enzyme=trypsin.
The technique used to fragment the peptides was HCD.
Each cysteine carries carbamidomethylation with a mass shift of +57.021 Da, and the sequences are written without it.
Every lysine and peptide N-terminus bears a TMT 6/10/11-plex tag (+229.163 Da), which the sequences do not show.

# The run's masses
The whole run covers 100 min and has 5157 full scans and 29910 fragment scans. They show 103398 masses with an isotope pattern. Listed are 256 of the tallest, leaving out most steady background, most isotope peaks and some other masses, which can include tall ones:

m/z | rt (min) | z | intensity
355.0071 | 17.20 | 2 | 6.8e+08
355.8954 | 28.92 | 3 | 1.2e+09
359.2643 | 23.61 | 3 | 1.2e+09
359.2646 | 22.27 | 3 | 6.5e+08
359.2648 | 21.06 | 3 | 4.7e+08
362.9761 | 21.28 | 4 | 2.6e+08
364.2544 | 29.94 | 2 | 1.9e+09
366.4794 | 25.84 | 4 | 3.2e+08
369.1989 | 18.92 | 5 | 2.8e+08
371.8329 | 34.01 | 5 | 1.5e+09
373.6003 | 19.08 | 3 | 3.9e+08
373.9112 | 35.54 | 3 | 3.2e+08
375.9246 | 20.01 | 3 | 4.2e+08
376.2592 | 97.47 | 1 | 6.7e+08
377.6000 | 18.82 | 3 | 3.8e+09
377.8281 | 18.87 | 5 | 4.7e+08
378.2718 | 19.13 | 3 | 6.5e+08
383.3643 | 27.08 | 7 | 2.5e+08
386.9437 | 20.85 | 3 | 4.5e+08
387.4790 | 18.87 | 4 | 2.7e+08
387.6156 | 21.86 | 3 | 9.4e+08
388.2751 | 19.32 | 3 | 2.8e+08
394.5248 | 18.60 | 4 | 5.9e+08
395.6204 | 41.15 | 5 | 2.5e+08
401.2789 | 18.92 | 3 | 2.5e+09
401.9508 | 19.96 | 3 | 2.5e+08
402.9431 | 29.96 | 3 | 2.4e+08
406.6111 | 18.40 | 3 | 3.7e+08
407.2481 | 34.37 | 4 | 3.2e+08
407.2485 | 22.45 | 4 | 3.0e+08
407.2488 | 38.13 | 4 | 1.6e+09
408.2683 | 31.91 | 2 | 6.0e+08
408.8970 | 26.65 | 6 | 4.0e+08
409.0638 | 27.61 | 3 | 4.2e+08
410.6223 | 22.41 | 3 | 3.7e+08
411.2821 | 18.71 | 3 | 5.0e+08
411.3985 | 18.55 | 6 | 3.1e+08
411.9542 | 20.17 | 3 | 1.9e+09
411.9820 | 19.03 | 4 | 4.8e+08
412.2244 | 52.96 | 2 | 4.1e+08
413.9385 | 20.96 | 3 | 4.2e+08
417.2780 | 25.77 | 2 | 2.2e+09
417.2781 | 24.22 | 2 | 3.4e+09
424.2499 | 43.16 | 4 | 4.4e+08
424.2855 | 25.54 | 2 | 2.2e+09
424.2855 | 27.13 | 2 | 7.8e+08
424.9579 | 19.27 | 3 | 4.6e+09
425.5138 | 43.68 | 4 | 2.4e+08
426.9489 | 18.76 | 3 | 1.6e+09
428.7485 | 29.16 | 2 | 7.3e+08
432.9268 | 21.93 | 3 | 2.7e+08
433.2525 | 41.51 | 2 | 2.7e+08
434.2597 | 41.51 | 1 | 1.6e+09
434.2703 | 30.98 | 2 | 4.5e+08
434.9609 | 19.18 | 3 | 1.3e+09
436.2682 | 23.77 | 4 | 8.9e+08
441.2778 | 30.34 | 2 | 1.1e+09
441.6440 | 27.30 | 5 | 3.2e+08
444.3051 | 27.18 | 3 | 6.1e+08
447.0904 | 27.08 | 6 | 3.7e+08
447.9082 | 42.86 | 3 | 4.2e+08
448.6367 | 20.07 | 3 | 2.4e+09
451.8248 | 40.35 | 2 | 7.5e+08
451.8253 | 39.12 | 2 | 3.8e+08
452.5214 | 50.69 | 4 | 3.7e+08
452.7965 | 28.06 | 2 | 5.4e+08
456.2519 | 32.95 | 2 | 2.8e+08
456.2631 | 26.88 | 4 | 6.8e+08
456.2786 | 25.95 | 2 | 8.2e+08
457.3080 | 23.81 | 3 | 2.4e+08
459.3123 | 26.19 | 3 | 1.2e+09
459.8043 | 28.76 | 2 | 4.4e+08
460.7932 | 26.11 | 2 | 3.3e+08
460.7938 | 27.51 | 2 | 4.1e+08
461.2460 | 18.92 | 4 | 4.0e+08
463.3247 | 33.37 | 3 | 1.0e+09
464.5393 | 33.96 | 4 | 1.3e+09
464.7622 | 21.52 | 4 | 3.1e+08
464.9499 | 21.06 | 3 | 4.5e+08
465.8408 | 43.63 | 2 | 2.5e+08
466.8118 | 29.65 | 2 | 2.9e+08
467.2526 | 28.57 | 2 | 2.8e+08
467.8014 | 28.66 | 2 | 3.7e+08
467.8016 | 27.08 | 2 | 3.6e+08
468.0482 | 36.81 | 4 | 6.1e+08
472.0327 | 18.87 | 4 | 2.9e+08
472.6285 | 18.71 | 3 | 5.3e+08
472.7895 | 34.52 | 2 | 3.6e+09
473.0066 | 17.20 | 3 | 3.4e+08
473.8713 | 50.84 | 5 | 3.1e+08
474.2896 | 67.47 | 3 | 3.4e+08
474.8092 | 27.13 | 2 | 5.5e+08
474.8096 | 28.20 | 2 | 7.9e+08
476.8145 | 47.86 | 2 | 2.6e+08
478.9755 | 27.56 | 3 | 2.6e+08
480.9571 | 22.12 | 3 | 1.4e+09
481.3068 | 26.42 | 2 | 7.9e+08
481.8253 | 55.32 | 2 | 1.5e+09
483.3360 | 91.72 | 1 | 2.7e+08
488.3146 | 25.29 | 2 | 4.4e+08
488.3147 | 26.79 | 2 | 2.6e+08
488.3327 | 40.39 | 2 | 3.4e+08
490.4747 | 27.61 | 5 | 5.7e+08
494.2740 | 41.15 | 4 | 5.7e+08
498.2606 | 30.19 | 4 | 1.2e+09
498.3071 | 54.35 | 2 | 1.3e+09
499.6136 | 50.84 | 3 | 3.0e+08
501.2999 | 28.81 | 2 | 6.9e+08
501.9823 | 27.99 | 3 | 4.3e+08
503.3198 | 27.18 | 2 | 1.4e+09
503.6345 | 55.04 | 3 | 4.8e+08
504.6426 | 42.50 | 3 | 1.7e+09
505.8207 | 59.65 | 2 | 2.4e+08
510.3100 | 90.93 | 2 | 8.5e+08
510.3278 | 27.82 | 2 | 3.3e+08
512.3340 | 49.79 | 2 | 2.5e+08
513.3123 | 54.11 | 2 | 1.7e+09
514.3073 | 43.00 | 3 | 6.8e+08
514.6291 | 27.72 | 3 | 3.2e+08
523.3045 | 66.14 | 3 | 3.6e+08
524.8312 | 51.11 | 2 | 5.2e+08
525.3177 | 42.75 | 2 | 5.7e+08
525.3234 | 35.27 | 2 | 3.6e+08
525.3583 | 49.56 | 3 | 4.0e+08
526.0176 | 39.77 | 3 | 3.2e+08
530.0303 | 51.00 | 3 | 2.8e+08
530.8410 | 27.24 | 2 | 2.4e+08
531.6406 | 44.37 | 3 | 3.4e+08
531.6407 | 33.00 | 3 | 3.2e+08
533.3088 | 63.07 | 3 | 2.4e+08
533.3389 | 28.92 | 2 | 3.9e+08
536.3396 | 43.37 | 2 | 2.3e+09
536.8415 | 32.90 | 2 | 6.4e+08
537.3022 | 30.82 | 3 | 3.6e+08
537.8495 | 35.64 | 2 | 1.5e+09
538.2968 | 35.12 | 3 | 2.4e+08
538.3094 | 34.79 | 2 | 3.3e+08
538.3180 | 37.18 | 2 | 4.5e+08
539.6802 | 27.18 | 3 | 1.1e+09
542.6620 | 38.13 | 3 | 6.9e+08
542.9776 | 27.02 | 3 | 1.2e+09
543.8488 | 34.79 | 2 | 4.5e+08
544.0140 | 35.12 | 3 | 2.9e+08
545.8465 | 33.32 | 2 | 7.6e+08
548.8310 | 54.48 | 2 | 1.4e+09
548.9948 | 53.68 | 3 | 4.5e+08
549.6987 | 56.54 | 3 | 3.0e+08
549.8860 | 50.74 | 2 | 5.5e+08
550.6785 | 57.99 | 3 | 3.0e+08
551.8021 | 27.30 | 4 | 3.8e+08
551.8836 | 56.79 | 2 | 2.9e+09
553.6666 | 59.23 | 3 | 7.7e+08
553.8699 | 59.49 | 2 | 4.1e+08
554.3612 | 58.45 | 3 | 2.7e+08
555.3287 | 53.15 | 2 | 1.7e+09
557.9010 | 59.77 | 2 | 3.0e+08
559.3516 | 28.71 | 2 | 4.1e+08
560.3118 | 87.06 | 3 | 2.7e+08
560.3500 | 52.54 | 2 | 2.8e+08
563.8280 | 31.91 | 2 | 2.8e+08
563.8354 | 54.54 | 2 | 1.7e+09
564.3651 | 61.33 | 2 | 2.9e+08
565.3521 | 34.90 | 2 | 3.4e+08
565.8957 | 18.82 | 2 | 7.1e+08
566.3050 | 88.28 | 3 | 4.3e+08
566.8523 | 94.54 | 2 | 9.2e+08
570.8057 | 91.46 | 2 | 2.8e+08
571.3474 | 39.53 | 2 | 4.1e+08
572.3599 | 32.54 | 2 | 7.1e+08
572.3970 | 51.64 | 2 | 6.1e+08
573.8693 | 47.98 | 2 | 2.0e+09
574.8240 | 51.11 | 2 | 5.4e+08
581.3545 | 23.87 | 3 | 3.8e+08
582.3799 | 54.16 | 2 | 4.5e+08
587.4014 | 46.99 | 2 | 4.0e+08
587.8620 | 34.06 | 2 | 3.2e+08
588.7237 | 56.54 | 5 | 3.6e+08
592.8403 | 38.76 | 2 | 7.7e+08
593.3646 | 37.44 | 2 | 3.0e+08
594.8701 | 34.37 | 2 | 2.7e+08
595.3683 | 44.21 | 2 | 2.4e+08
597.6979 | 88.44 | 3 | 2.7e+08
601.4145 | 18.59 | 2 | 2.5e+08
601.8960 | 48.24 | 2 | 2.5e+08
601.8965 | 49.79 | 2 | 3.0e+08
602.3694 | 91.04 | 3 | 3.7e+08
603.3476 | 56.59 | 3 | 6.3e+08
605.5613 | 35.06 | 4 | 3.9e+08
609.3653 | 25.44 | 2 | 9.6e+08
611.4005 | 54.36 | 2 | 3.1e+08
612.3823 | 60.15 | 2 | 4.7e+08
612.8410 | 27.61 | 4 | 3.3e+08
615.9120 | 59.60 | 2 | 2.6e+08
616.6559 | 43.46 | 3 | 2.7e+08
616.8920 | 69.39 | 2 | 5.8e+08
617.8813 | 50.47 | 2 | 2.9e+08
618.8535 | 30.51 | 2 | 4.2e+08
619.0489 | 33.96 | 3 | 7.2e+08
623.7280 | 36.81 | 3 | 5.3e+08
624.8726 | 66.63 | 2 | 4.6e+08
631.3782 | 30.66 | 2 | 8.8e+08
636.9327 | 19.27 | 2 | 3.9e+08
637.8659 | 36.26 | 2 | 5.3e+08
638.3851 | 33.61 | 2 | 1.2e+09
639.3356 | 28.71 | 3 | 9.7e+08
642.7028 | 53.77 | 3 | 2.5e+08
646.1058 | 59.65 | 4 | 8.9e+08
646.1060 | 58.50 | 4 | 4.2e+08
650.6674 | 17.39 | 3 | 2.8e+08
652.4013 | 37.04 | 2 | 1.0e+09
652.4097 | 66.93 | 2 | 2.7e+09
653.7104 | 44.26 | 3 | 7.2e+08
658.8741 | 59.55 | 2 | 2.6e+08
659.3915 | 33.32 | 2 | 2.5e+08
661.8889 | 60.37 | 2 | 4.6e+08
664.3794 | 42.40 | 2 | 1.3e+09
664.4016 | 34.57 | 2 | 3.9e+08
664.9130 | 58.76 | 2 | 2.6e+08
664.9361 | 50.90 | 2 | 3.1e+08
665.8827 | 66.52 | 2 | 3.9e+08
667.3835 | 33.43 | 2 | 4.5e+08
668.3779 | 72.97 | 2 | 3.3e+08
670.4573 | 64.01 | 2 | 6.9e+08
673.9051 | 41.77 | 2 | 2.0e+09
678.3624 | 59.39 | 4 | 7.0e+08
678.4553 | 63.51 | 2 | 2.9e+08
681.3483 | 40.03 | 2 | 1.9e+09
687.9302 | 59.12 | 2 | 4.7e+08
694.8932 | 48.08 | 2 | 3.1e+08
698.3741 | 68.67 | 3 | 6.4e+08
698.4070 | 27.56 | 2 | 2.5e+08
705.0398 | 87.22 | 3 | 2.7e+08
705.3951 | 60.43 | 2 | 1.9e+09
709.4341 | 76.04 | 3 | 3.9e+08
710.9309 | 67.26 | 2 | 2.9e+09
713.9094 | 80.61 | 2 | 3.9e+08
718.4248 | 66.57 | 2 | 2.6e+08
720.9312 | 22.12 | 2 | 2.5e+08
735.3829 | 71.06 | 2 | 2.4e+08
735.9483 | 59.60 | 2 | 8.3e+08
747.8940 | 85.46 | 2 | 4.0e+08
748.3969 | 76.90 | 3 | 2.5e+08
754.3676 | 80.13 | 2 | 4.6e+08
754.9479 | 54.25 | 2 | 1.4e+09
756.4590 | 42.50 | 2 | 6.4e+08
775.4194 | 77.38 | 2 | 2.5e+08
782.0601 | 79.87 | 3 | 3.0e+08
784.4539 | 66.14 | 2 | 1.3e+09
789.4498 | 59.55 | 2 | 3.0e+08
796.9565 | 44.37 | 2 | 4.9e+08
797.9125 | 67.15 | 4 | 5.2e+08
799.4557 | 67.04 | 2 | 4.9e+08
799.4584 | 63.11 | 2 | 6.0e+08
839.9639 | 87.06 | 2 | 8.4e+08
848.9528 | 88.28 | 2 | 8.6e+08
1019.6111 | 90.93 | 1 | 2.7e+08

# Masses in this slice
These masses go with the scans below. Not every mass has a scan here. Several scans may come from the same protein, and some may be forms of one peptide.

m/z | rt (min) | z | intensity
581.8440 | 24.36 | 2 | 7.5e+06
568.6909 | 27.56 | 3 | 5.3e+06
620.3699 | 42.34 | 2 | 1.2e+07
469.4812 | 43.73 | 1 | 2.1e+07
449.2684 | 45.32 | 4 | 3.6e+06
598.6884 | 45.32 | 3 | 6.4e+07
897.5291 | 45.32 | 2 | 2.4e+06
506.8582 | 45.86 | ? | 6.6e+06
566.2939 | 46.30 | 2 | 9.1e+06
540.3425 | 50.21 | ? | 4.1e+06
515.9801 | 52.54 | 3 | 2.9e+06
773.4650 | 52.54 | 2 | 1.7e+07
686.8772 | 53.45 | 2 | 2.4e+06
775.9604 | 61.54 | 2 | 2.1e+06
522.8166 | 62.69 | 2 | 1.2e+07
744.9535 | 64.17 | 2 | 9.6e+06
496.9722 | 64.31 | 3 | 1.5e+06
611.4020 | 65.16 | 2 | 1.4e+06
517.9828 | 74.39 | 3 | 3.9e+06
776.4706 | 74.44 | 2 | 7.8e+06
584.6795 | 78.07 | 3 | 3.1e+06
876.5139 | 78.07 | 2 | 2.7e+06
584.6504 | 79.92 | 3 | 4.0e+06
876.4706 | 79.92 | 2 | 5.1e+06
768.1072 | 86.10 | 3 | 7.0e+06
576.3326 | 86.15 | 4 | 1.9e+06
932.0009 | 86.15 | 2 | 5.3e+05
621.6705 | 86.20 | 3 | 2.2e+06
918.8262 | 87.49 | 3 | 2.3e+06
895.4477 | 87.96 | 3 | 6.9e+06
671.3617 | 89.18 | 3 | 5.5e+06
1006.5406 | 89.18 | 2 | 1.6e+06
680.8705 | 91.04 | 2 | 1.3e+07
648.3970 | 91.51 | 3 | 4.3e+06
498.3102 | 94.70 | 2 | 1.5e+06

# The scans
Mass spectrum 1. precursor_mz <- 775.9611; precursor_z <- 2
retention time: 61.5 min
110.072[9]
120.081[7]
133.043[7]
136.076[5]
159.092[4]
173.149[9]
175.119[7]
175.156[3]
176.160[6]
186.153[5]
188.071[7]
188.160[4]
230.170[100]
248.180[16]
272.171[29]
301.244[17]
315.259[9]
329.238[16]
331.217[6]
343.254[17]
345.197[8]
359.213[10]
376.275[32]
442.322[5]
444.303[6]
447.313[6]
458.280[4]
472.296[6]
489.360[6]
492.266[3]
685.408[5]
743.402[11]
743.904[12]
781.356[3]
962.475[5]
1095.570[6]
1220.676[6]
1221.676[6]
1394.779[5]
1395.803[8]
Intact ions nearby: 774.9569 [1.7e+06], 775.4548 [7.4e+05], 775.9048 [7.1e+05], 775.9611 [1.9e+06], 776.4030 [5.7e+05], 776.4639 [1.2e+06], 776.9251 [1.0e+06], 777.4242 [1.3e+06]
Peak labels: 120.081 immonium F; 230.170 cleaved tag; 315.259 a1; 343.254 b1; 376.275 y1; 442.322 b2; 489.360 y2; 685.408 b4
Best hit: LVQDETFIK [0.99]

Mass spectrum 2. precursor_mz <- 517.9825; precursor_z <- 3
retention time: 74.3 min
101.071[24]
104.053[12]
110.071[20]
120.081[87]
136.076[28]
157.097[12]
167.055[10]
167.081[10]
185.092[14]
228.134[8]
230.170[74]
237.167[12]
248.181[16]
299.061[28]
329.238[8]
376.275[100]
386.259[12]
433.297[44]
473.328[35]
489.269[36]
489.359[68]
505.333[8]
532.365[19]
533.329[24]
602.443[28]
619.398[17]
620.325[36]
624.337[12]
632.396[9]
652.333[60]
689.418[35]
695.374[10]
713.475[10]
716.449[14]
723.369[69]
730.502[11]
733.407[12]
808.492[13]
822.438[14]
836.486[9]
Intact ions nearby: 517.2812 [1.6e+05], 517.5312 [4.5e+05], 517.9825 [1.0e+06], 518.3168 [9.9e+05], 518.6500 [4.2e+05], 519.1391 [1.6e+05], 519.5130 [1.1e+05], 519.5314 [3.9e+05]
Peak labels: 101.071 immonium Q; 104.053 immonium M; 136.076 immonium Y; 228.134 internal VQ; 230.170 cleaved tag; 376.275 y1; 489.269 b3; 489.359 y2; 602.443 y3; 624.337 a4; 652.333 b4; 695.374 a5; 713.475 y4-NH3; 723.369 b5; 730.502 y4; 822.438 b6
Best hit: MGAYAVQLLK [0.99]
Looks chimeric with: VGFVGFPSVGK/3 at m/z 517.98, with 386.259 b2; 433.297 y2; 532.365 y3; 533.329 b3; 619.398 y4; 632.396 b4; 689.418 b5; 716.449 y5; 836.486 b6

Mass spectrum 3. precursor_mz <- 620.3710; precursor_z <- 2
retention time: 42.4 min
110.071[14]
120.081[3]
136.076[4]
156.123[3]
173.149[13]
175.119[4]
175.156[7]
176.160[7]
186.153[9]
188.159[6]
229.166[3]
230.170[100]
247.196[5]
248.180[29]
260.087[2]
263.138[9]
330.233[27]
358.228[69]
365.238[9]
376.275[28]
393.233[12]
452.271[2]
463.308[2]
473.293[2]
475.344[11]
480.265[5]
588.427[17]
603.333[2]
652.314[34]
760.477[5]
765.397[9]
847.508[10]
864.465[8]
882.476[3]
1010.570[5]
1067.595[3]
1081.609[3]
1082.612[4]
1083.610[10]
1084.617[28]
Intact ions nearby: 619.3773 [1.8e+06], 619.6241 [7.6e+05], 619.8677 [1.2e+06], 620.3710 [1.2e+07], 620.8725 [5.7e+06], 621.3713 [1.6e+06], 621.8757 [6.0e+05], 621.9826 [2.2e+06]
Peak labels: 136.076 immonium Y; 230.170 cleaved tag; 260.087 internal SGD; 365.238 a1; 376.275 y1; 393.233 b1; 452.271 a2; 475.344 y2; 480.265 b2; 588.427 y3; 652.314 b4; 760.477 y5; 765.397 b5; 847.508 y6; 864.465 b6
Best hit: YSGDIVK [0.99]

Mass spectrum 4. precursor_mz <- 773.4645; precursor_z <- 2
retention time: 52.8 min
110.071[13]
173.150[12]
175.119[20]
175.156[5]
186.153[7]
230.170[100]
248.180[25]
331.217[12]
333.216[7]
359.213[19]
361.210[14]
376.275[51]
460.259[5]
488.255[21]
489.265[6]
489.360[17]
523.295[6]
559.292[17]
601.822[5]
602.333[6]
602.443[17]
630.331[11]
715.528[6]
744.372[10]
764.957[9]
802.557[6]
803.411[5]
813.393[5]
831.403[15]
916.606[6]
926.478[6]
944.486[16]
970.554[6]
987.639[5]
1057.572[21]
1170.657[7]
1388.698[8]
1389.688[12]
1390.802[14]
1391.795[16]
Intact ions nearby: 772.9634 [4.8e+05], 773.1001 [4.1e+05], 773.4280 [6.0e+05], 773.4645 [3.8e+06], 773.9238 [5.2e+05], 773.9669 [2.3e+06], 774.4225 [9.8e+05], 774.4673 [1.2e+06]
Peak labels: 230.170 cleaved tag; 331.217 a1; 359.213 b1; 376.275 y1; 460.259 a2; 488.255 b2; 489.360 y2; 559.292 b3; 602.333 a4; 602.443 y3; 630.331 b4; 715.528 y4; 744.372 b5; 764.957 parent-NH3(2+); 802.557 y5; 803.411 a6; 813.393 b6-H2O; 831.403 b6; 916.606 y6; 926.478 b7-H2O; 944.486 b7; 987.639 y7; 1057.572 b8; 1170.657 b9
Best hit: EEAANSILIK [0.99]

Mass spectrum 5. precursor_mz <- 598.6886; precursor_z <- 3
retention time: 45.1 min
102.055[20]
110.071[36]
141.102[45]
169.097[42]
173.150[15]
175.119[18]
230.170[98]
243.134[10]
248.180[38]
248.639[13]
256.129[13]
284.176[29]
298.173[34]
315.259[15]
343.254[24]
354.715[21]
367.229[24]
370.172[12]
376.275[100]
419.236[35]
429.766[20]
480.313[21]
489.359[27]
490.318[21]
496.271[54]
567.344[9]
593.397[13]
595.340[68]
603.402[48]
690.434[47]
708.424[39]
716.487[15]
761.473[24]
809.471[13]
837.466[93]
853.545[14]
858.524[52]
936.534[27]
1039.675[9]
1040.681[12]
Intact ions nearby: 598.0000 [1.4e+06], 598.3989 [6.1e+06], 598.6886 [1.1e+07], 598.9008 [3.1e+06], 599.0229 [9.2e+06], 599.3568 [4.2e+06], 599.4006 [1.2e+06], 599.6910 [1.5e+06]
Peak labels: 102.055 immonium E; 110.071 immonium H; 141.102 internal PA-CO; 169.097 internal PA; 230.170 cleaved tag; 243.134 internal LE; 248.639 b2(2+); 256.129 internal PAS; 298.173 b3(2+); 354.715 b4(2+); 367.229 b1; 370.172 internal PASN; 376.275 y1; 419.236 b5(2+); 429.766 y6(2+); 489.359 y2; 496.271 b2; 567.344 a3; 595.340 b3; 603.402 y3; 690.434 y4; 708.424 b4; 761.473 y5; 809.471 a5; 837.466 b5; 858.524 y6; 936.534 b6
Best hit: HEVLEVPASNIK [0.99]

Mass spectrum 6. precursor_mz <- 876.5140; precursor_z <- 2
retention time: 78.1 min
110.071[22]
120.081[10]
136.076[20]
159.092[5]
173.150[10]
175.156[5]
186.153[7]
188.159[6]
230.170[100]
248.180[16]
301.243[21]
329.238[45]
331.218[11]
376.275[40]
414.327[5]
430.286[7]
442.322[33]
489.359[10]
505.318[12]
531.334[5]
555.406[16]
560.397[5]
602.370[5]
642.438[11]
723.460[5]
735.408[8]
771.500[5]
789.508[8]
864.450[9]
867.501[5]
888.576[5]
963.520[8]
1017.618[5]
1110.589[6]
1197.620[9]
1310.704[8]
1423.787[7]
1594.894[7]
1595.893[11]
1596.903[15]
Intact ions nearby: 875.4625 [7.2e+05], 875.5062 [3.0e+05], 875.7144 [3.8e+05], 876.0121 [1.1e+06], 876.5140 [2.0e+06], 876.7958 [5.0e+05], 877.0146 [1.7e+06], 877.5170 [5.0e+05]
Peak labels: 120.081 immonium F; 230.170 cleaved tag; 301.243 a1; 329.238 b1; 376.275 y1; 414.327 a2; 442.322 b2; 505.318 y2; 555.406 b3; 642.438 b4; 735.408 y4; 771.500 b5-H2O; 789.508 b5; 864.450 y5; 867.501 parent-H2O(2+); 888.576 b6; 963.520 y6; 1017.618 b7; 1110.589 y7; 1197.620 y8; 1310.704 y9; 1423.787 y10
Best hit: VIISFVETEEK [0.99]

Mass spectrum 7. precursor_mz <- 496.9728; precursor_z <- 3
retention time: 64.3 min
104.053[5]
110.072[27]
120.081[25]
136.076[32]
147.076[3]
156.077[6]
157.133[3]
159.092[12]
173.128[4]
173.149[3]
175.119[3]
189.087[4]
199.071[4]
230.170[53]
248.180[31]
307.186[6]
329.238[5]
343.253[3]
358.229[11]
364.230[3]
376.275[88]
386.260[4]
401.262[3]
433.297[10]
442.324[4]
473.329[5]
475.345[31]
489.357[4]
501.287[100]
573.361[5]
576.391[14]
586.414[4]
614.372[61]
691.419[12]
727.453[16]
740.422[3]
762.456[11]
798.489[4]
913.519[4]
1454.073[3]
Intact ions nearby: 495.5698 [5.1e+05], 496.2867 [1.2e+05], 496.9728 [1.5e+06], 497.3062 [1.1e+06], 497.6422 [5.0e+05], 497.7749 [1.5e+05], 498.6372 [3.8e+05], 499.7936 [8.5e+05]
Peak labels: 230.170 cleaved tag; 376.275 y1; 386.260 b2; 475.345 y2; 501.287 b3; 576.391 y3; 614.372 b4; 691.419 y4; 727.453 b5; 762.456 y5; 798.489 b6; 913.519 b7
Best hit: GVDILADTVK [0.98]

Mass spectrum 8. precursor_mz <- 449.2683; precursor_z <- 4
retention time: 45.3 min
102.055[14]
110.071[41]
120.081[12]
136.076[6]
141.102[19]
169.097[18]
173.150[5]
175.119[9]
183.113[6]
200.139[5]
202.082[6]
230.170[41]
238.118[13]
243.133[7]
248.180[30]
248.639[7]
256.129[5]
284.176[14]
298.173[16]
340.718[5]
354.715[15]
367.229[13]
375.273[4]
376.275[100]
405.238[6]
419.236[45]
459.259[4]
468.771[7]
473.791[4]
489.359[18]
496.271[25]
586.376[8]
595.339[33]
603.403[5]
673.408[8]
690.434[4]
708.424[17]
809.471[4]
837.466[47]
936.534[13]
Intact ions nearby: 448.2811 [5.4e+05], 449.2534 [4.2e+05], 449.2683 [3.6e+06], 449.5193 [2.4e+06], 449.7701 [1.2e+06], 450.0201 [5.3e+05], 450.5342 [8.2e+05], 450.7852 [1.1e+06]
Same neutral mass as scan 5, in a different charge state and at about the same time. Shared peaks include scan 5's b4(2+), b5, b5(2+), b6, y1, y2, y3 and y4.
Peak labels: 102.055 immonium E; 110.071 immonium H; 141.102 internal PA-CO; 169.097 internal PA; 202.082 internal SN; 230.170 cleaved tag; 238.118 internal PAS-H2O; 243.133 internal LE; 248.639 b2(2+); 256.129 internal PAS; 298.173 b3(2+); 354.715 b4(2+); 367.229 b1; 376.275 y1; 419.236 b5(2+); 468.771 b6(2+); 489.359 y2; 496.271 b2; 586.376 y3-NH3; 595.339 b3; 603.403 y3; 673.408 y4-NH3; 690.434 y4; 708.424 b4; 809.471 a5; 837.466 b5; 936.534 b6
Best hit: HEVLEVPASNIK [0.99]

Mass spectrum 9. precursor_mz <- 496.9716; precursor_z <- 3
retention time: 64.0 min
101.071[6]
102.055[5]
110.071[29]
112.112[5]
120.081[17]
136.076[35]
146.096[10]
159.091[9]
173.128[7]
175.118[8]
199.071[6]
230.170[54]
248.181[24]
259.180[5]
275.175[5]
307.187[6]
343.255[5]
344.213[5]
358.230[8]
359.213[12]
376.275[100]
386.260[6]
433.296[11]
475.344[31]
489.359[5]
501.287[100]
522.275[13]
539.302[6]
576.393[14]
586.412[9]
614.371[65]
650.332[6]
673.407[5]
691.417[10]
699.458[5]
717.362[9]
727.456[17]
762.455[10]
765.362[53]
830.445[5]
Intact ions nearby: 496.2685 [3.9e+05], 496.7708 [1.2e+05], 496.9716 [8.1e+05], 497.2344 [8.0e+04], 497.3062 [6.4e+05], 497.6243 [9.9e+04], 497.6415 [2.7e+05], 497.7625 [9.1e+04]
Same precursor as scan 7 and at about the same time. Shared peaks include that scan's b3, b4, b5, y1, y2, y3, y4 and y5.
Peak labels: 230.170 cleaved tag; 376.275 y1; 386.260 b2; 475.344 y2; 501.287 b3; 576.393 y3; 614.371 b4; 673.407 y4-H2O; 691.417 y4; 699.458 a5; 727.456 b5; 762.455 y5
Best hit: GVDILADTVK [0.99]

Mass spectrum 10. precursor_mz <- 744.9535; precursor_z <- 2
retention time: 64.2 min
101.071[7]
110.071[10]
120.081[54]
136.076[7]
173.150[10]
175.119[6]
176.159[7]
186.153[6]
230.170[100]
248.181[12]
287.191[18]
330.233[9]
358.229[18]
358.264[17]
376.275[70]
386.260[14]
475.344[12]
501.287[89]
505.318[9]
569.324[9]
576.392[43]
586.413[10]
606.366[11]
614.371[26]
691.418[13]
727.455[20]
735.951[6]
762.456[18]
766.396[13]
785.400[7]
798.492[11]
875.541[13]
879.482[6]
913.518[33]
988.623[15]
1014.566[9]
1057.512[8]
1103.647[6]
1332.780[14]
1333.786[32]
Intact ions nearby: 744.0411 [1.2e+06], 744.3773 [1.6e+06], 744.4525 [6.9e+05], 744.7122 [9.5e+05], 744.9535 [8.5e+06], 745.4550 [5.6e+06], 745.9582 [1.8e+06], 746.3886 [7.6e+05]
Same neutral mass as scan 9, in a different charge state and at about the same time. The peaks in common include that scan's b3, b4, b5, y1, y2, y3, y4 and y5.
Peak labels: 230.170 cleaved tag; 287.191 b1; 358.264 a2; 376.275 y1; 386.260 b2; 475.344 y2; 501.287 b3; 576.392 y3; 614.371 b4; 691.418 y4; 727.455 b5; 735.951 parent-H2O(2+); 762.456 y5; 798.492 b6; 875.541 y6; 913.518 b7; 988.623 y7; 1014.566 b8; 1103.647 y8
Best hit: GVDILADTVK [0.99]

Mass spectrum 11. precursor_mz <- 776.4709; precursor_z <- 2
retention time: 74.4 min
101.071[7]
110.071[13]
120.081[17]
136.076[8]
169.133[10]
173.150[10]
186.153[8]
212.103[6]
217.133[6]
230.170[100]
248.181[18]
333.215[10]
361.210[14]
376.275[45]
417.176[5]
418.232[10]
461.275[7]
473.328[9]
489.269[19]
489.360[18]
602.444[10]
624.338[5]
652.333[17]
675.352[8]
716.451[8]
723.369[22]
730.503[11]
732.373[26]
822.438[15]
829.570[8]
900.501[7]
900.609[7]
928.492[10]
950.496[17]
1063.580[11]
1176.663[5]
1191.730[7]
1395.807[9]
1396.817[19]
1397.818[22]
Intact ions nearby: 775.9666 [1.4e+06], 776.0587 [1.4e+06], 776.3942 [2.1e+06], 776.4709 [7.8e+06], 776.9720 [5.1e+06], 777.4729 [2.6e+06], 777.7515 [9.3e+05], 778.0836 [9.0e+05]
The same neutral mass as scan 2, in a different charge state and at about the same time. Shared peaks include that scan's b3, b4, b5, b6, y1, y2, y3 and y4.
Peak labels: 101.071 immonium Q; 136.076 immonium Y; 230.170 cleaved tag; 333.215 a1; 361.210 b1; 376.275 y1; 418.232 b2; 461.275 a3; 489.269 b3; 489.360 y2; 602.444 y3; 624.338 a4; 652.333 b4; 723.369 b5; 730.503 y4; 822.438 b6; 829.570 y5; 900.609 y6; 950.496 b7; 1063.580 b8; 1176.663 b9; 1191.730 y9
Best hit: MGAYAVQLLK [0.99]

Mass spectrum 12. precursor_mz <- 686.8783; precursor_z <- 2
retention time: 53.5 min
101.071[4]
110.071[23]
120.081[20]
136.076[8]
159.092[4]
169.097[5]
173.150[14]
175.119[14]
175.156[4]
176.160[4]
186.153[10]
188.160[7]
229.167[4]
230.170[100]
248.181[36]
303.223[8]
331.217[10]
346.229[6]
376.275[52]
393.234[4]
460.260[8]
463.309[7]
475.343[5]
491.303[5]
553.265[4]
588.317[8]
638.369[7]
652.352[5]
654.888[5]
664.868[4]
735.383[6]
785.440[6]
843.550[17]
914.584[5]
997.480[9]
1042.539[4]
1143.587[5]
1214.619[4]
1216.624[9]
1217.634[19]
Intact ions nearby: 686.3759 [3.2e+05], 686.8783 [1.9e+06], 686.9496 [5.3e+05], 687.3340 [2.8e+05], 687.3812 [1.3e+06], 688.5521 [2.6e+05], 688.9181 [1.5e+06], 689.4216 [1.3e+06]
Peak labels: 101.071 immonium Q; 120.081 immonium F; 230.170 cleaved tag; 303.223 a1; 331.217 b1; 376.275 y1; 460.260 b2; 491.303 y2; 588.317 b3; 638.369 y3; 735.383 b4; 785.440 y4; 997.480 b6; 1042.539 y6
Best hit: TEQFFDK [0.99]

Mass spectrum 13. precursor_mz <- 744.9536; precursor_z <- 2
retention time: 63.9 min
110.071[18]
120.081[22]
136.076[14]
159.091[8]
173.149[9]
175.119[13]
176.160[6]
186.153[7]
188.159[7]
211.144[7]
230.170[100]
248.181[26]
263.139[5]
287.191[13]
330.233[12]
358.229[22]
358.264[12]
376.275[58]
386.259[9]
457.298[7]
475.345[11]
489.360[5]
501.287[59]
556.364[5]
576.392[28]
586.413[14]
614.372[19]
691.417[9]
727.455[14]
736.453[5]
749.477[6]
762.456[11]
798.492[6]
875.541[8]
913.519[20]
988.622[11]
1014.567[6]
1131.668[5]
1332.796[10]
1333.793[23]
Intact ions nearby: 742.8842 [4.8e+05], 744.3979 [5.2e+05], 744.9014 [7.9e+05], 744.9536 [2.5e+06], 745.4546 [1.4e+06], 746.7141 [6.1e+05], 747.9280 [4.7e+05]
The same precursor as scan 10 and at about the same time. Recurring here: that scan's b8, y1, y2, y3, y4, y5, y6 and y7.
Peak labels: 230.170 cleaved tag; 287.191 b1; 358.264 a2; 376.275 y1; 386.259 b2; 475.345 y2; 501.287 b3; 576.392 y3; 614.372 b4; 691.417 y4; 727.455 b5; 762.456 y5; 798.492 b6; 875.541 y6; 913.519 b7; 988.622 y7; 1014.567 b8
Best hit: GVDILADTVK [0.99]

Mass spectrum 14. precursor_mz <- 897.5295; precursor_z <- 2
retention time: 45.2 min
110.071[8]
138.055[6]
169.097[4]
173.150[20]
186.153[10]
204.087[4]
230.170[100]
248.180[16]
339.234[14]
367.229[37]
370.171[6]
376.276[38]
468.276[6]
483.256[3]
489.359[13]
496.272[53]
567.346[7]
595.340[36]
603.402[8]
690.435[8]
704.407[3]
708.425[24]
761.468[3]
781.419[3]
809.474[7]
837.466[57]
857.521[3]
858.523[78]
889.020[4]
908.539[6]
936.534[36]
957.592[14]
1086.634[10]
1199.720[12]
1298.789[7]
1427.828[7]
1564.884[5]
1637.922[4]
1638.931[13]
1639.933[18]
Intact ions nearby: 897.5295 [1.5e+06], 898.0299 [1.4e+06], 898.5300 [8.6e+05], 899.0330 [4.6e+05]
Same neutral mass as scan 8, in a different charge state and at about the same time. Shared peaks include scan 8's b3, b4, b5, b6, y1, y2, y3 and y4.
Peak labels: 110.071 immonium H; 169.097 internal PA; 230.170 cleaved tag; 339.234 a1; 367.229 b1; 370.171 internal PASN; 376.276 y1; 468.276 a2; 483.256 internal PASNI; 489.359 y2; 496.272 b2; 567.346 a3; 595.340 b3; 603.402 y3; 690.435 y4; 708.425 b4; 761.468 y5; 809.474 a5; 837.466 b5; 858.523 y6; 889.020 parent-NH3(2+); 908.539 a6; 936.534 b6; 957.592 y7; 1086.634 y8; 1199.720 y9; 1298.789 y10; 1427.828 y11
Best hit: HEVLEVPASNIK [0.99]

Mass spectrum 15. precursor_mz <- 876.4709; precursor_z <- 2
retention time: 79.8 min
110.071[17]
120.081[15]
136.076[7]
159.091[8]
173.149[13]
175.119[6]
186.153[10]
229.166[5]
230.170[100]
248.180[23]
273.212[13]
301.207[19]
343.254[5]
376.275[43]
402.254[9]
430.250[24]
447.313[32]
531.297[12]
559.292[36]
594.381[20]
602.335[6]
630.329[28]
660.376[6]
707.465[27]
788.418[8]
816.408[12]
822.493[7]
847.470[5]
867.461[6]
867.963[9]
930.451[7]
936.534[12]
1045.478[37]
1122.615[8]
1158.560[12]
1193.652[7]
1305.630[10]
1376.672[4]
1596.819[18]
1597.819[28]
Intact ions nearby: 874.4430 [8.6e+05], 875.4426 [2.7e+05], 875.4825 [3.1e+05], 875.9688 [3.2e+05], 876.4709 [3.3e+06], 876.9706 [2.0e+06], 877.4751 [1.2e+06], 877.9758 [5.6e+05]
Peak labels: 120.081 immonium F; 159.091 immonium W; 230.170 cleaved tag; 273.212 a1; 301.207 b1; 376.275 y1; 402.254 a2; 430.250 b2; 447.313 y2; 531.297 a3; 559.292 b3; 594.381 y3; 602.335 a4; 630.329 b4; 707.465 y4; 788.418 a5; 816.408 b5; 822.493 y5; 867.461 parent-H2O(2+); 867.963 parent-NH3(2+); 930.451 b6; 936.534 y6; 1045.478 b7; 1122.615 y7; 1158.560 b8; 1193.652 y8; 1305.630 b9; 1376.672 b10
Best hit: AEEAWNDLFAK [0.99]

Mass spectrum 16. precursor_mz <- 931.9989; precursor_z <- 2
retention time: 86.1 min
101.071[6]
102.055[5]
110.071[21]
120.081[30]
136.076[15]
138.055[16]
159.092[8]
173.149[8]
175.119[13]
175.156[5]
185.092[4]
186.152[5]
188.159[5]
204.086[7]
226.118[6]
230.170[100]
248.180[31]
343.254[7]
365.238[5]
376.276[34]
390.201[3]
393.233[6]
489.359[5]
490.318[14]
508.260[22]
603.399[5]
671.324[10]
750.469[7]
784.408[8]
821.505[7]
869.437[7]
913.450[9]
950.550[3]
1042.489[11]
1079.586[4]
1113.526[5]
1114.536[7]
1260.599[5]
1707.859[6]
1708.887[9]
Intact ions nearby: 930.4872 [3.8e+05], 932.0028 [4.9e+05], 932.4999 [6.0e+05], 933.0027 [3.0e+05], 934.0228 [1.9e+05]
Peak labels: 102.055 immonium E; 120.081 immonium F; 136.076 immonium Y; 230.170 cleaved tag; 365.238 a1; 376.276 y1; 393.233 b1; 490.318 y2; 508.260 b2; 603.399 y3; 671.324 b3; 750.469 y4; 784.408 b4; 821.505 y5; 913.450 b5; 950.550 y6; 1042.489 b6; 1079.586 y7; 1113.526 b7; 1260.599 b8
Best hit: YDYLEEAFLNK [0.99]

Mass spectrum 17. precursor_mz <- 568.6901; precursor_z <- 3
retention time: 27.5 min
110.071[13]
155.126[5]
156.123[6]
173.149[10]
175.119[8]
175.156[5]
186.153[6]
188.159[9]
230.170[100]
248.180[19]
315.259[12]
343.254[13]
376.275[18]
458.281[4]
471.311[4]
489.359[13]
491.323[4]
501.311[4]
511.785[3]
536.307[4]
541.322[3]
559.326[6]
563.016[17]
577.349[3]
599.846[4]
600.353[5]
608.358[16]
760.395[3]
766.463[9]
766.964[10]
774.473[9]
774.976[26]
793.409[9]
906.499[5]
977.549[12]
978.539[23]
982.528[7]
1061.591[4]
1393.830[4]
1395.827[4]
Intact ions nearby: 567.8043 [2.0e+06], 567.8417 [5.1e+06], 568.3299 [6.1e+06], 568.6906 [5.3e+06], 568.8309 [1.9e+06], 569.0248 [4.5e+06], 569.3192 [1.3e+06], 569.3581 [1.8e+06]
Peak labels: 230.170 cleaved tag; 376.275 y1; 489.359 y2; 501.311 b4(2+); 563.016 parent-NH3(3+); 599.846 b6-NH3(2+); 608.358 b6(2+)
Best hit: RKEEVDLK [0.60]

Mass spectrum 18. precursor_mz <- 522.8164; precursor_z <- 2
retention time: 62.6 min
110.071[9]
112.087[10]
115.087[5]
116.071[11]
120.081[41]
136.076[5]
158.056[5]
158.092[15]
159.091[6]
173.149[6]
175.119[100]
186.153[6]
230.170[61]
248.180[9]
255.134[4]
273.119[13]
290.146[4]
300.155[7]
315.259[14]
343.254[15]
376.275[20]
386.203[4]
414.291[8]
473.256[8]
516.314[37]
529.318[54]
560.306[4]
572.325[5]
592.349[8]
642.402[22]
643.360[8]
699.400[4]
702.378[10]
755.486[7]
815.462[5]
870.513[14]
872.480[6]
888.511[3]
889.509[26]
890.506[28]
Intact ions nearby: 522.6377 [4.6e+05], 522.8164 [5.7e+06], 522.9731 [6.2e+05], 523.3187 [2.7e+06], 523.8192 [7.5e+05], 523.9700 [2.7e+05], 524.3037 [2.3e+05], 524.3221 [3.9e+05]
Peak labels: 112.087 immonium R-NH3; 158.092 y1-NH3; 175.119 y1; 230.170 cleaved tag; 273.119 y2-NH3; 290.146 y2; 300.155 internal ADL; 315.259 a1; 343.254 b1; 386.203 y3-NH3; 414.291 b2; 516.314 y4; 529.318 b3; 642.402 b4; 702.378 y6; 755.486 b5; 870.513 b6
Best hit: IADLLDR [0.95]

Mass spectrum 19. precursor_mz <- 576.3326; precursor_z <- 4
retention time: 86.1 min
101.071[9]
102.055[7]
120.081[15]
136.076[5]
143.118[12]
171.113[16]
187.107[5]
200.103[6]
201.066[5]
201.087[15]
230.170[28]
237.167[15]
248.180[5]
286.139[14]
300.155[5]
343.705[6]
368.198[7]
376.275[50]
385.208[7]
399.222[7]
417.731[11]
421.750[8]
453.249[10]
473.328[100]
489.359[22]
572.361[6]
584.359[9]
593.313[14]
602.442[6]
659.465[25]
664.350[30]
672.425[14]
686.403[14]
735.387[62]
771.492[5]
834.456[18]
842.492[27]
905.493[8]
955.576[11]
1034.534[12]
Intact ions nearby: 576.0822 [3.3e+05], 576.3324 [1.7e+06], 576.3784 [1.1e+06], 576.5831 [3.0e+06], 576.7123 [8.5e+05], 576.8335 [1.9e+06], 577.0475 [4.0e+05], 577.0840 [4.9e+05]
Peak labels: 101.071 immonium Q; 102.055 immonium E; 136.076 immonium Y; 143.118 internal AV-CO; 171.113 internal AV; 200.103 internal AQ; 201.087 internal EA; 230.170 cleaved tag; 237.167 y2(2+); 286.139 internal GLD; 300.155 internal VAE; 376.275 y1; 385.208 internal GLDV; 399.222 internal LGLD; 473.328 y2; 584.359 y3-NH3; 593.313 b3; 664.350 b4; 672.425 y4; 735.387 b5; 771.492 y5; 834.456 b6; 905.493 b7; 1034.534 b8
Best hit: AYEAAVAELGLDVVAQPK [0.99]

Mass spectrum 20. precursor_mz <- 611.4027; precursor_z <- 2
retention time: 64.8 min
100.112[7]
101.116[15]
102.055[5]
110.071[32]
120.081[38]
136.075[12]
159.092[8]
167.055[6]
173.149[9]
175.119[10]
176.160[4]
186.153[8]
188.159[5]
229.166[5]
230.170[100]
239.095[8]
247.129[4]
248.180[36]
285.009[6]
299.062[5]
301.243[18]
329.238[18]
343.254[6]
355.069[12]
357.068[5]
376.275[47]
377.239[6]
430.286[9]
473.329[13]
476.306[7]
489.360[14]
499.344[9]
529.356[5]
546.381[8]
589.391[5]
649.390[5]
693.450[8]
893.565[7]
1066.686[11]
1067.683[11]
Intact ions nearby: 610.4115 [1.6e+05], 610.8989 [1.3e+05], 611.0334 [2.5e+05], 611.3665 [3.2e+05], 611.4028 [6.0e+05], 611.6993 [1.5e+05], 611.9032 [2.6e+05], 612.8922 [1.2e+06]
Peak labels: 120.081 immonium F; 230.170 cleaved tag; 301.243 a1; 329.238 b1; 376.275 y1; 430.286 b2; 489.360 y2; 529.356 b3; 546.381 y3; 693.450 y4; 893.565 y6
Best hit: VTVFGLK [0.90]

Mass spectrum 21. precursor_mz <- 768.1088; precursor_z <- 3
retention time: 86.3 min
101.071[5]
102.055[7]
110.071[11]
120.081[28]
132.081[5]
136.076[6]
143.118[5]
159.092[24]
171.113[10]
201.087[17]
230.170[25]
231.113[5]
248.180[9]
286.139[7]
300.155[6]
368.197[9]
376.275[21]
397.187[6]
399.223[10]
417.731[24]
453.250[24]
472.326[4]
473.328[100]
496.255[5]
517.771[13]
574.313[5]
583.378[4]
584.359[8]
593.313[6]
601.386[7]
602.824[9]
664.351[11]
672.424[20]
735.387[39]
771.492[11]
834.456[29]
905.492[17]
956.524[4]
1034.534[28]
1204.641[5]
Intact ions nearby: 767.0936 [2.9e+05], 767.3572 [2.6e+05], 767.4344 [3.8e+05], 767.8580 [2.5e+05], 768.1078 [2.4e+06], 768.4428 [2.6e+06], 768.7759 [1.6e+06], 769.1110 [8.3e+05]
Same neutral mass as scan 19, in a different charge state and at about the same time. Shared peaks include that scan's b5, b6, b7, b8, y1, y2, y4 and y5.
Peak labels: 101.071 immonium Q; 102.055 immonium E; 136.076 immonium Y; 143.118 internal AV-CO; 171.113 internal AV; 201.087 internal EA; 230.170 cleaved tag; 286.139 internal GLD; 300.155 internal VAE; 376.275 y1; 399.223 internal LGLD; 473.328 y2; 583.378 y3-H2O; 584.359 y3-NH3; 593.313 b3; 601.386 y3; 664.351 b4; 672.424 y4; 735.387 b5; 771.492 y5; 834.456 b6; 905.492 b7; 1034.534 b8; 1204.641 b10
Best hit: AYEAAVAELGLDVVAQPK [0.99]

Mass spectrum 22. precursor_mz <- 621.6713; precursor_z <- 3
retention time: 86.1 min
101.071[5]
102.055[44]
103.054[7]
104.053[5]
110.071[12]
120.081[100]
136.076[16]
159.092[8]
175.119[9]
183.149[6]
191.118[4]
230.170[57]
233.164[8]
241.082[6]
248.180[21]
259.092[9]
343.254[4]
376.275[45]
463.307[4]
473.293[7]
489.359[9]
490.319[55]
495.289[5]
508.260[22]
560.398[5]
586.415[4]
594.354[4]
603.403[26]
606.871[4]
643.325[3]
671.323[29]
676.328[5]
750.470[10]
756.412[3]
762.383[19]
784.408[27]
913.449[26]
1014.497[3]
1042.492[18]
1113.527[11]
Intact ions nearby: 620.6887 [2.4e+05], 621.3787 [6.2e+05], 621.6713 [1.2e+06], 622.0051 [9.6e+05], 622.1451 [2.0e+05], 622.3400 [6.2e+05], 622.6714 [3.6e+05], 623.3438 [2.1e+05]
Same neutral mass as scan 16, in a different charge state and at about the same time. Recurring here: that scan's b4, b5, b6, b7, y1, y2, y3 and y4.
Peak labels: 102.055 immonium E; 120.081 immonium F; 136.076 immonium Y; 230.170 cleaved tag; 241.082 internal EE-H2O; 259.092 internal EE; 376.275 y1; 473.293 y2-NH3; 490.319 y2; 508.260 b2; 603.403 y3; 643.325 a3; 671.323 b3; 750.470 y4; 756.412 a4; 784.408 b4; 913.449 b5; 1014.497 a6; 1042.492 b6; 1113.527 b7
Best hit: YDYLEEAFLNK [0.99]

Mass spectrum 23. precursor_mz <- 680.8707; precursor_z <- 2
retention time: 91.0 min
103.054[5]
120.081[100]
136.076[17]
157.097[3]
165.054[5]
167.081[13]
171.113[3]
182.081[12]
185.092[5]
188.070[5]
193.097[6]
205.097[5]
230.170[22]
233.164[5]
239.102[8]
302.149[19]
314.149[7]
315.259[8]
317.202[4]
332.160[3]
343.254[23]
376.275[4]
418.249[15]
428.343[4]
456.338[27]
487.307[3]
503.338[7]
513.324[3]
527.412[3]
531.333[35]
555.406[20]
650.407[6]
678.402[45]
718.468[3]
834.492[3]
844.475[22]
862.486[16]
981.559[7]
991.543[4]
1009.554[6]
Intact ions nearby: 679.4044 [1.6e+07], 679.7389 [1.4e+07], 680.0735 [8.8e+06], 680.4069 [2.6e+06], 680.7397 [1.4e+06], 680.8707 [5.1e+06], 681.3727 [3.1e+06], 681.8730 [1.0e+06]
Peak labels: 120.081 immonium F; 136.076 immonium Y; 157.097 internal PS-CO; 167.081 internal PS-H2O; 171.113 internal IG; 182.081 y1; 185.092 internal PS; 230.170 cleaved tag; 239.102 y2; 314.149 internal FPS-H2O; 317.202 b1; 332.160 internal FPS; 418.249 b2; 503.338 a3; 513.324 b3-H2O; 531.333 b3; 650.407 a4; 678.402 b4; 834.492 a6; 844.475 b6-H2O; 862.486 b6; 981.559 a7; 991.543 b7-H2O; 1009.554 b7
Best hit: STIFPSFIGY [0.99]

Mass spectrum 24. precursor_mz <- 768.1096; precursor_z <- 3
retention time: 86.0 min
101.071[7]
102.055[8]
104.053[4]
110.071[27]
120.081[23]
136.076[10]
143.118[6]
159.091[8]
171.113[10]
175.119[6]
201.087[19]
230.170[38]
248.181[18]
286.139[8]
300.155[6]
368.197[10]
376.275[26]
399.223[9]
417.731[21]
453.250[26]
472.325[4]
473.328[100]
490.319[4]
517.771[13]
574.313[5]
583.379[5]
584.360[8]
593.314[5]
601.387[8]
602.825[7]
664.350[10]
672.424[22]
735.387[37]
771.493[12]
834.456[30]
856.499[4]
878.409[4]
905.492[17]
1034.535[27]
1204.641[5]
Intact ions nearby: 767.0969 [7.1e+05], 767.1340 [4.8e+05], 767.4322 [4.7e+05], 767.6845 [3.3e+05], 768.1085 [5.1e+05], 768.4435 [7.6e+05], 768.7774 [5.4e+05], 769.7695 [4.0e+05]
The same precursor as scan 21 and at about the same time. Shared peaks include that scan's b7, b8, b10, y1, y2, y3, y4 and y5.
Peak labels: 101.071 immonium Q; 102.055 immonium E; 136.076 immonium Y; 143.118 internal AV-CO; 171.113 internal AV; 201.087 internal EA; 230.170 cleaved tag; 286.139 internal GLD; 300.155 internal VAE; 376.275 y1; 399.223 internal LGLD; 473.328 y2; 583.379 y3-H2O; 584.360 y3-NH3; 593.314 b3; 601.387 y3; 664.350 b4; 672.424 y4; 735.387 b5; 771.493 y5; 834.456 b6; 905.492 b7; 1034.535 b8; 1204.641 b10
Best hit: AYEAAVAELGLDVVAQPK [0.99]

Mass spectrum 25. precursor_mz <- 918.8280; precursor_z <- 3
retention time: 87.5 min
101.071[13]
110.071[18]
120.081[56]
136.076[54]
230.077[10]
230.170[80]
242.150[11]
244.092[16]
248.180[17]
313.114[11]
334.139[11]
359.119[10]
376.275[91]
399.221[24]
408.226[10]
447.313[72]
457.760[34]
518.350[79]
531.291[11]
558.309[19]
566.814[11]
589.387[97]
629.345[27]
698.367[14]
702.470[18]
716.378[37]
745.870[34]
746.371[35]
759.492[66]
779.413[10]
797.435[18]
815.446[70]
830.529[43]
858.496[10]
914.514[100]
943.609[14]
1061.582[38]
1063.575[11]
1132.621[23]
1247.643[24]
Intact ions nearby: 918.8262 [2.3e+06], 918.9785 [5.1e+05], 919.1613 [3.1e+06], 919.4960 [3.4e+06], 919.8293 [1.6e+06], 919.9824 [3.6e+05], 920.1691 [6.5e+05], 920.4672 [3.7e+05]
Peak labels: 120.081 immonium F; 136.076 immonium Y; 230.077 internal DN; 230.170 cleaved tag; 242.150 internal LAG; 244.092 internal NE; 334.139 internal FAD; 359.119 internal DNE; 376.275 y1; 447.313 y2; 518.350 y3; 558.309 b3; 589.387 y4; 629.345 b4; 698.367 b5-H2O; 702.470 y5; 716.378 b5; 759.492 y6; 797.435 b6-H2O; 815.446 b6; 830.529 y7; 914.514 b7; 943.609 y8; 1061.582 b8; 1063.575 y19(2+); 1132.621 b9; 1247.643 b10
Best hit: DNVASVVFADNESAYLAGIAAAK [0.99]

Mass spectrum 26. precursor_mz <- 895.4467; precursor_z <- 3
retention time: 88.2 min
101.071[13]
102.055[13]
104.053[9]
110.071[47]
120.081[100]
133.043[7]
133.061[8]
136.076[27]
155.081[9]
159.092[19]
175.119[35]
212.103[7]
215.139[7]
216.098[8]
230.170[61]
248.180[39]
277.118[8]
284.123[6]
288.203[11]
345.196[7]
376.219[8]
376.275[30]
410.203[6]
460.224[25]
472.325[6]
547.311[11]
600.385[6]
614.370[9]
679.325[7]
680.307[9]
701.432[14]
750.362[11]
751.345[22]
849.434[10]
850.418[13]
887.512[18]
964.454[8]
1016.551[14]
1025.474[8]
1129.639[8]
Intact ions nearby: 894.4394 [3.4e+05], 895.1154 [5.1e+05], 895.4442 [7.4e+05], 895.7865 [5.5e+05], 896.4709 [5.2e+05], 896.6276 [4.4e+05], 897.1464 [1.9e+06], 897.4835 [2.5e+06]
Peak labels: 101.071 immonium Q; 102.055 immonium E; 120.081 immonium F; 136.076 immonium Y; 159.092 immonium W; 175.119 y1; 216.098 internal NT; 230.170 cleaved tag; 288.203 y2; 345.196 b1; 460.224 b2; 472.325 y4; 600.385 y5; 680.307 b4; 701.432 y6; 751.345 b5; 850.418 b6; 887.512 y7; 964.454 b8; 1016.551 y8; 1129.639 y9
Best hit: DN(deam)GYAVGGFNTNNLEWTQAILR as its M+1 isotope [0.90]

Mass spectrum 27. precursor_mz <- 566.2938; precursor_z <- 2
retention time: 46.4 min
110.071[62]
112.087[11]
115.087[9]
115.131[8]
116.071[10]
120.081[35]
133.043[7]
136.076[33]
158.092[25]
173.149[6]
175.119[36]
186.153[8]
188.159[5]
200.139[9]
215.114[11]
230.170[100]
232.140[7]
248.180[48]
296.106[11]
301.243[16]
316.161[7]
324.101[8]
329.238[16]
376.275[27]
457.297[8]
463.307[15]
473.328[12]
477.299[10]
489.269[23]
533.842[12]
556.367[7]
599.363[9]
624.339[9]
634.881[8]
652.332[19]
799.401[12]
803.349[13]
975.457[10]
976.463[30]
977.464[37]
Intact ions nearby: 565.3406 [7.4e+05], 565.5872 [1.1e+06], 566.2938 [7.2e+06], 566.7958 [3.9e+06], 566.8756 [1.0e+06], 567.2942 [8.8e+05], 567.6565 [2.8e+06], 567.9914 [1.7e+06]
Peak labels: 112.087 immonium R-NH3; 120.081 immonium F; 133.043 immonium C(cam); 136.076 immonium Y; 158.092 y1-NH3; 175.119 y1; 215.114 y2-NH3; 230.170 cleaved tag; 232.140 y2; 301.243 a1; 316.161 y3-NH3; 329.238 b1; 489.269 b2; 624.339 a3; 652.332 b3; 799.401 b4; 803.349 y6
Best hit: VCYFTGR [0.99]

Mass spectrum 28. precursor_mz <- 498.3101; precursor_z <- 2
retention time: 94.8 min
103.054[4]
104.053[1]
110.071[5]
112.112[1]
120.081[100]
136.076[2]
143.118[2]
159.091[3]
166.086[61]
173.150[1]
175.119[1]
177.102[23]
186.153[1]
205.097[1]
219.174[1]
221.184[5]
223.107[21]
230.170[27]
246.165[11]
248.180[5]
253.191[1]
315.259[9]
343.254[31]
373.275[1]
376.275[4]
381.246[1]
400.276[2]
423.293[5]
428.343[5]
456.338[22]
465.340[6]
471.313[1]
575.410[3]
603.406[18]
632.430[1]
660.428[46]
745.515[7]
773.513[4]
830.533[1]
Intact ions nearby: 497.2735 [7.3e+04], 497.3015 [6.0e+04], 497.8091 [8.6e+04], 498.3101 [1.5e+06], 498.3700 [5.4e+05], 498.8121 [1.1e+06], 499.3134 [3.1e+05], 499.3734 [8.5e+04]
Peak labels: 120.081 immonium F; 166.086 y1; 205.097 y2-H2O; 223.107 y2; 230.170 cleaved tag; 315.259 a1; 343.254 b1; 428.343 a2; 456.338 b2; 575.410 a3; 603.406 b3; 632.430 a4; 660.428 b4; 745.515 a5; 773.513 b5; 830.533 b6
Best hit: LIFGIGF [0.98]

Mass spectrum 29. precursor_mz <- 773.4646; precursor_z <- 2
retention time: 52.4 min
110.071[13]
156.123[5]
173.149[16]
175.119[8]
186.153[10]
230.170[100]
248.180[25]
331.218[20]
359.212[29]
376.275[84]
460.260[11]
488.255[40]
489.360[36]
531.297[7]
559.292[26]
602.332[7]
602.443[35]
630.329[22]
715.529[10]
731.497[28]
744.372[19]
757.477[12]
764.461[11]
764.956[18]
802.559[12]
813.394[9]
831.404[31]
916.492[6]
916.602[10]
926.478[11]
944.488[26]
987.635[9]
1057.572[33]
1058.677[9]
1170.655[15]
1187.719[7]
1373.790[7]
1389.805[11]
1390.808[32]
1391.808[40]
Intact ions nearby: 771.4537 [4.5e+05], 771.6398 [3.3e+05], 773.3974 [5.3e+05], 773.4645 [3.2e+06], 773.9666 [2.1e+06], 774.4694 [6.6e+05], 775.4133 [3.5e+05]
Same precursor as scan 4 and at about the same time. The peaks in common include that scan's b9, y1, y2, y3, y4, y5, y6 and y7.
Peak labels: 230.170 cleaved tag; 331.218 a1; 359.212 b1; 376.275 y1; 460.260 a2; 488.255 b2; 489.360 y2; 531.297 a3; 559.292 b3; 602.332 a4; 602.443 y3; 630.329 b4; 715.529 y4; 744.372 b5; 764.461 parent-H2O(2+); 764.956 parent-NH3(2+); 802.559 y5; 813.394 b6-H2O; 831.404 b6; 916.492 a7; 916.602 y6; 926.478 b7-H2O; 944.488 b7; 987.635 y7; 1057.572 b8; 1058.677 y8; 1170.655 b9; 1187.719 y9
Best hit: EEAANSILIK [0.99]

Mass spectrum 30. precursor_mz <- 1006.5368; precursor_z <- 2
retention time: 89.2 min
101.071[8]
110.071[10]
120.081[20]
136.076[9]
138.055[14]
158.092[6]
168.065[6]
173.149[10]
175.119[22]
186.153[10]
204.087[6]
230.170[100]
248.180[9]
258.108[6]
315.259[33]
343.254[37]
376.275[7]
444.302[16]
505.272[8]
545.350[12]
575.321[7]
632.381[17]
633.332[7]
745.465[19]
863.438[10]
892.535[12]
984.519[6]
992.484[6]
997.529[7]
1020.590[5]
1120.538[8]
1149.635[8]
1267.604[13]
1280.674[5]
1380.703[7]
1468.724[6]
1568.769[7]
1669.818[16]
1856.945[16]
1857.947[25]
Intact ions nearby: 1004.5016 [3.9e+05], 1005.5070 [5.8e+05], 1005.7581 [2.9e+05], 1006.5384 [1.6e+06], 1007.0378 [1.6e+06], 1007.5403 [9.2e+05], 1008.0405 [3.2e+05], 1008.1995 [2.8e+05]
Peak labels: 101.071 immonium Q; 120.081 immonium F; 158.092 y1-NH3; 175.119 y1; 230.170 cleaved tag; 258.108 internal QE; 315.259 a1; 343.254 b1; 444.302 b2; 505.272 y5; 545.350 b3; 632.381 b4; 633.332 y6; 745.465 b5; 863.438 y8; 892.535 b6; 992.484 y9; 997.529 parent-H2O(2+); 1020.590 b7; 1120.538 y10; 1149.635 b8; 1267.604 y11; 1280.674 b9; 1380.703 y12; 1568.769 y14; 1669.818 y15
Best hit: ITTSLFQEMVQAASTR [0.99]

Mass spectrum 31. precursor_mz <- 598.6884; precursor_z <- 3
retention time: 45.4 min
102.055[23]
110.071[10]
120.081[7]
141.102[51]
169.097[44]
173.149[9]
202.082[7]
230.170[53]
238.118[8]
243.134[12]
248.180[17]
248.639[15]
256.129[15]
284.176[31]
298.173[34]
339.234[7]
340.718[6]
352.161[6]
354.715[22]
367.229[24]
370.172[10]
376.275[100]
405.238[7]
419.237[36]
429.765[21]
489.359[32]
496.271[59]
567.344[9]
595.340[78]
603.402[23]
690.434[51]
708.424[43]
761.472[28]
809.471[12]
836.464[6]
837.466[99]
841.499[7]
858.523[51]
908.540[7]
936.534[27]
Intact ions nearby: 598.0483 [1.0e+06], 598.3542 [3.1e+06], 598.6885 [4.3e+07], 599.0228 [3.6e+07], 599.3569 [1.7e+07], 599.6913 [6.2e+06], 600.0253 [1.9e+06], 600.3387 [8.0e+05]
Same precursor as scan 5 and at about the same time. The peaks in common include scan 5's b6, y1, y2, y3, y4, y5, y6 and y6(2+).
Peak labels: 102.055 immonium E; 110.071 immonium H; 141.102 internal PA-CO; 169.097 internal PA; 202.082 internal SN; 230.170 cleaved tag; 238.118 internal PAS-H2O; 243.134 internal LE; 248.639 b2(2+); 256.129 internal PAS; 298.173 b3(2+); 339.234 a1; 354.715 b4(2+); 367.229 b1; 370.172 internal PASN; 376.275 y1; 419.237 b5(2+); 429.765 y6(2+); 489.359 y2; 496.271 b2; 567.344 a3; 595.340 b3; 603.402 y3; 690.434 y4; 708.424 b4; 761.472 y5; 809.471 a5; 837.466 b5; 841.499 y6-NH3; 858.523 y6; 908.540 a6; 936.534 b6
Best hit: HEVLEVPASNIK [0.99]

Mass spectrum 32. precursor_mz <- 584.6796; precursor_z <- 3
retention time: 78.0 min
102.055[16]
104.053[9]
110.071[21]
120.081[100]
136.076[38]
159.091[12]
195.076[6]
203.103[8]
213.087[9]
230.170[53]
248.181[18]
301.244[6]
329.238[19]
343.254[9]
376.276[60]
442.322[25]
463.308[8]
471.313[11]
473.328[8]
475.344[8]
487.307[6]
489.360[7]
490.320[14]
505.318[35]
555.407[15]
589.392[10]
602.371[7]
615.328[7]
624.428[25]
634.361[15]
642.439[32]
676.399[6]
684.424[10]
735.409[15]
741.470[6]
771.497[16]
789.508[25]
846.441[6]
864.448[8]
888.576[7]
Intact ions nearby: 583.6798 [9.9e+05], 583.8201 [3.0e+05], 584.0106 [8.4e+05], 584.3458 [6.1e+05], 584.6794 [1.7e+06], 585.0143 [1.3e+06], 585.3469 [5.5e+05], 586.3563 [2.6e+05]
Same neutral mass as scan 6, in a different charge state and at about the same time. Shared peaks include scan 6's b3, b4, b5, b6, y1, y2, y4 and y5.
Peak labels: 102.055 immonium E; 120.081 immonium F; 230.170 cleaved tag; 301.244 a1; 329.238 b1; 376.276 y1; 442.322 b2; 487.307 y2-H2O; 505.318 y2; 555.407 b3; 624.428 b4-H2O; 634.361 y3; 642.439 b4; 735.409 y4; 771.497 b5-H2O; 789.508 b5; 846.441 y5-H2O; 864.448 y5; 888.576 b6
Best hit: VIISFVETEEK [0.99]

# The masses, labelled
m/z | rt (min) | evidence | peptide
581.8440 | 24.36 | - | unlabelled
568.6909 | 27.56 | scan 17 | RKEEVDLK (uncertain)
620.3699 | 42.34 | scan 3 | YSGDIVK
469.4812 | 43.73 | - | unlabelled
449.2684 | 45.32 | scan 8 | HEVLEVPASNIK
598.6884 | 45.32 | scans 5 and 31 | HEVLEVPASNIK
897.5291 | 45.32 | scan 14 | HEVLEVPASNIK
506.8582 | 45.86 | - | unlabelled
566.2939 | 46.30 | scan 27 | VCYFTGR
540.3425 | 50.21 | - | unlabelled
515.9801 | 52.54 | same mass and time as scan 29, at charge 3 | EEAANSILIK
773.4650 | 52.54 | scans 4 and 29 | EEAANSILIK
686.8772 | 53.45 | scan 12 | TEQFFDK
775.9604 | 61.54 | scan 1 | LVQDETFIK
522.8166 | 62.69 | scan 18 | IADLLDR
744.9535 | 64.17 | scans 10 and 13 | GVDILADTVK
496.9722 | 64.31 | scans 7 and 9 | GVDILADTVK
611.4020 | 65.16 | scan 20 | VTVFGLK
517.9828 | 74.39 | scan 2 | MGAYAVQLLK
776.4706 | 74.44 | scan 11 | MGAYAVQLLK
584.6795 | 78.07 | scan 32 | VIISFVETEEK
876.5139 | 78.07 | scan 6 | VIISFVETEEK
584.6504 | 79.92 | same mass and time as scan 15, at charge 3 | AEEAWNDLFAK
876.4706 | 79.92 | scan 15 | AEEAWNDLFAK
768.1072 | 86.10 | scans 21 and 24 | AYEAAVAELGLDVVAQPK
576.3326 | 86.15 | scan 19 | AYEAAVAELGLDVVAQPK
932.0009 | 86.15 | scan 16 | YDYLEEAFLNK
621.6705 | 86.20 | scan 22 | YDYLEEAFLNK
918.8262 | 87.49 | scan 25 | DNVASVVFADNESAYLAGIAAAK
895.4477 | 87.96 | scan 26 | DN(deam)GYAVGGFNTNNLEWTQAILR as its M+1 isotope
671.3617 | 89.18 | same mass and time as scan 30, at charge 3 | ITTSLFQEMVQAASTR
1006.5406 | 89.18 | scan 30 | ITTSLFQEMVQAASTR
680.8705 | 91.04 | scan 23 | STIFPSFIGY
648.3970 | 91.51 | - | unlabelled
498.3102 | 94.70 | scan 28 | LIFGIGF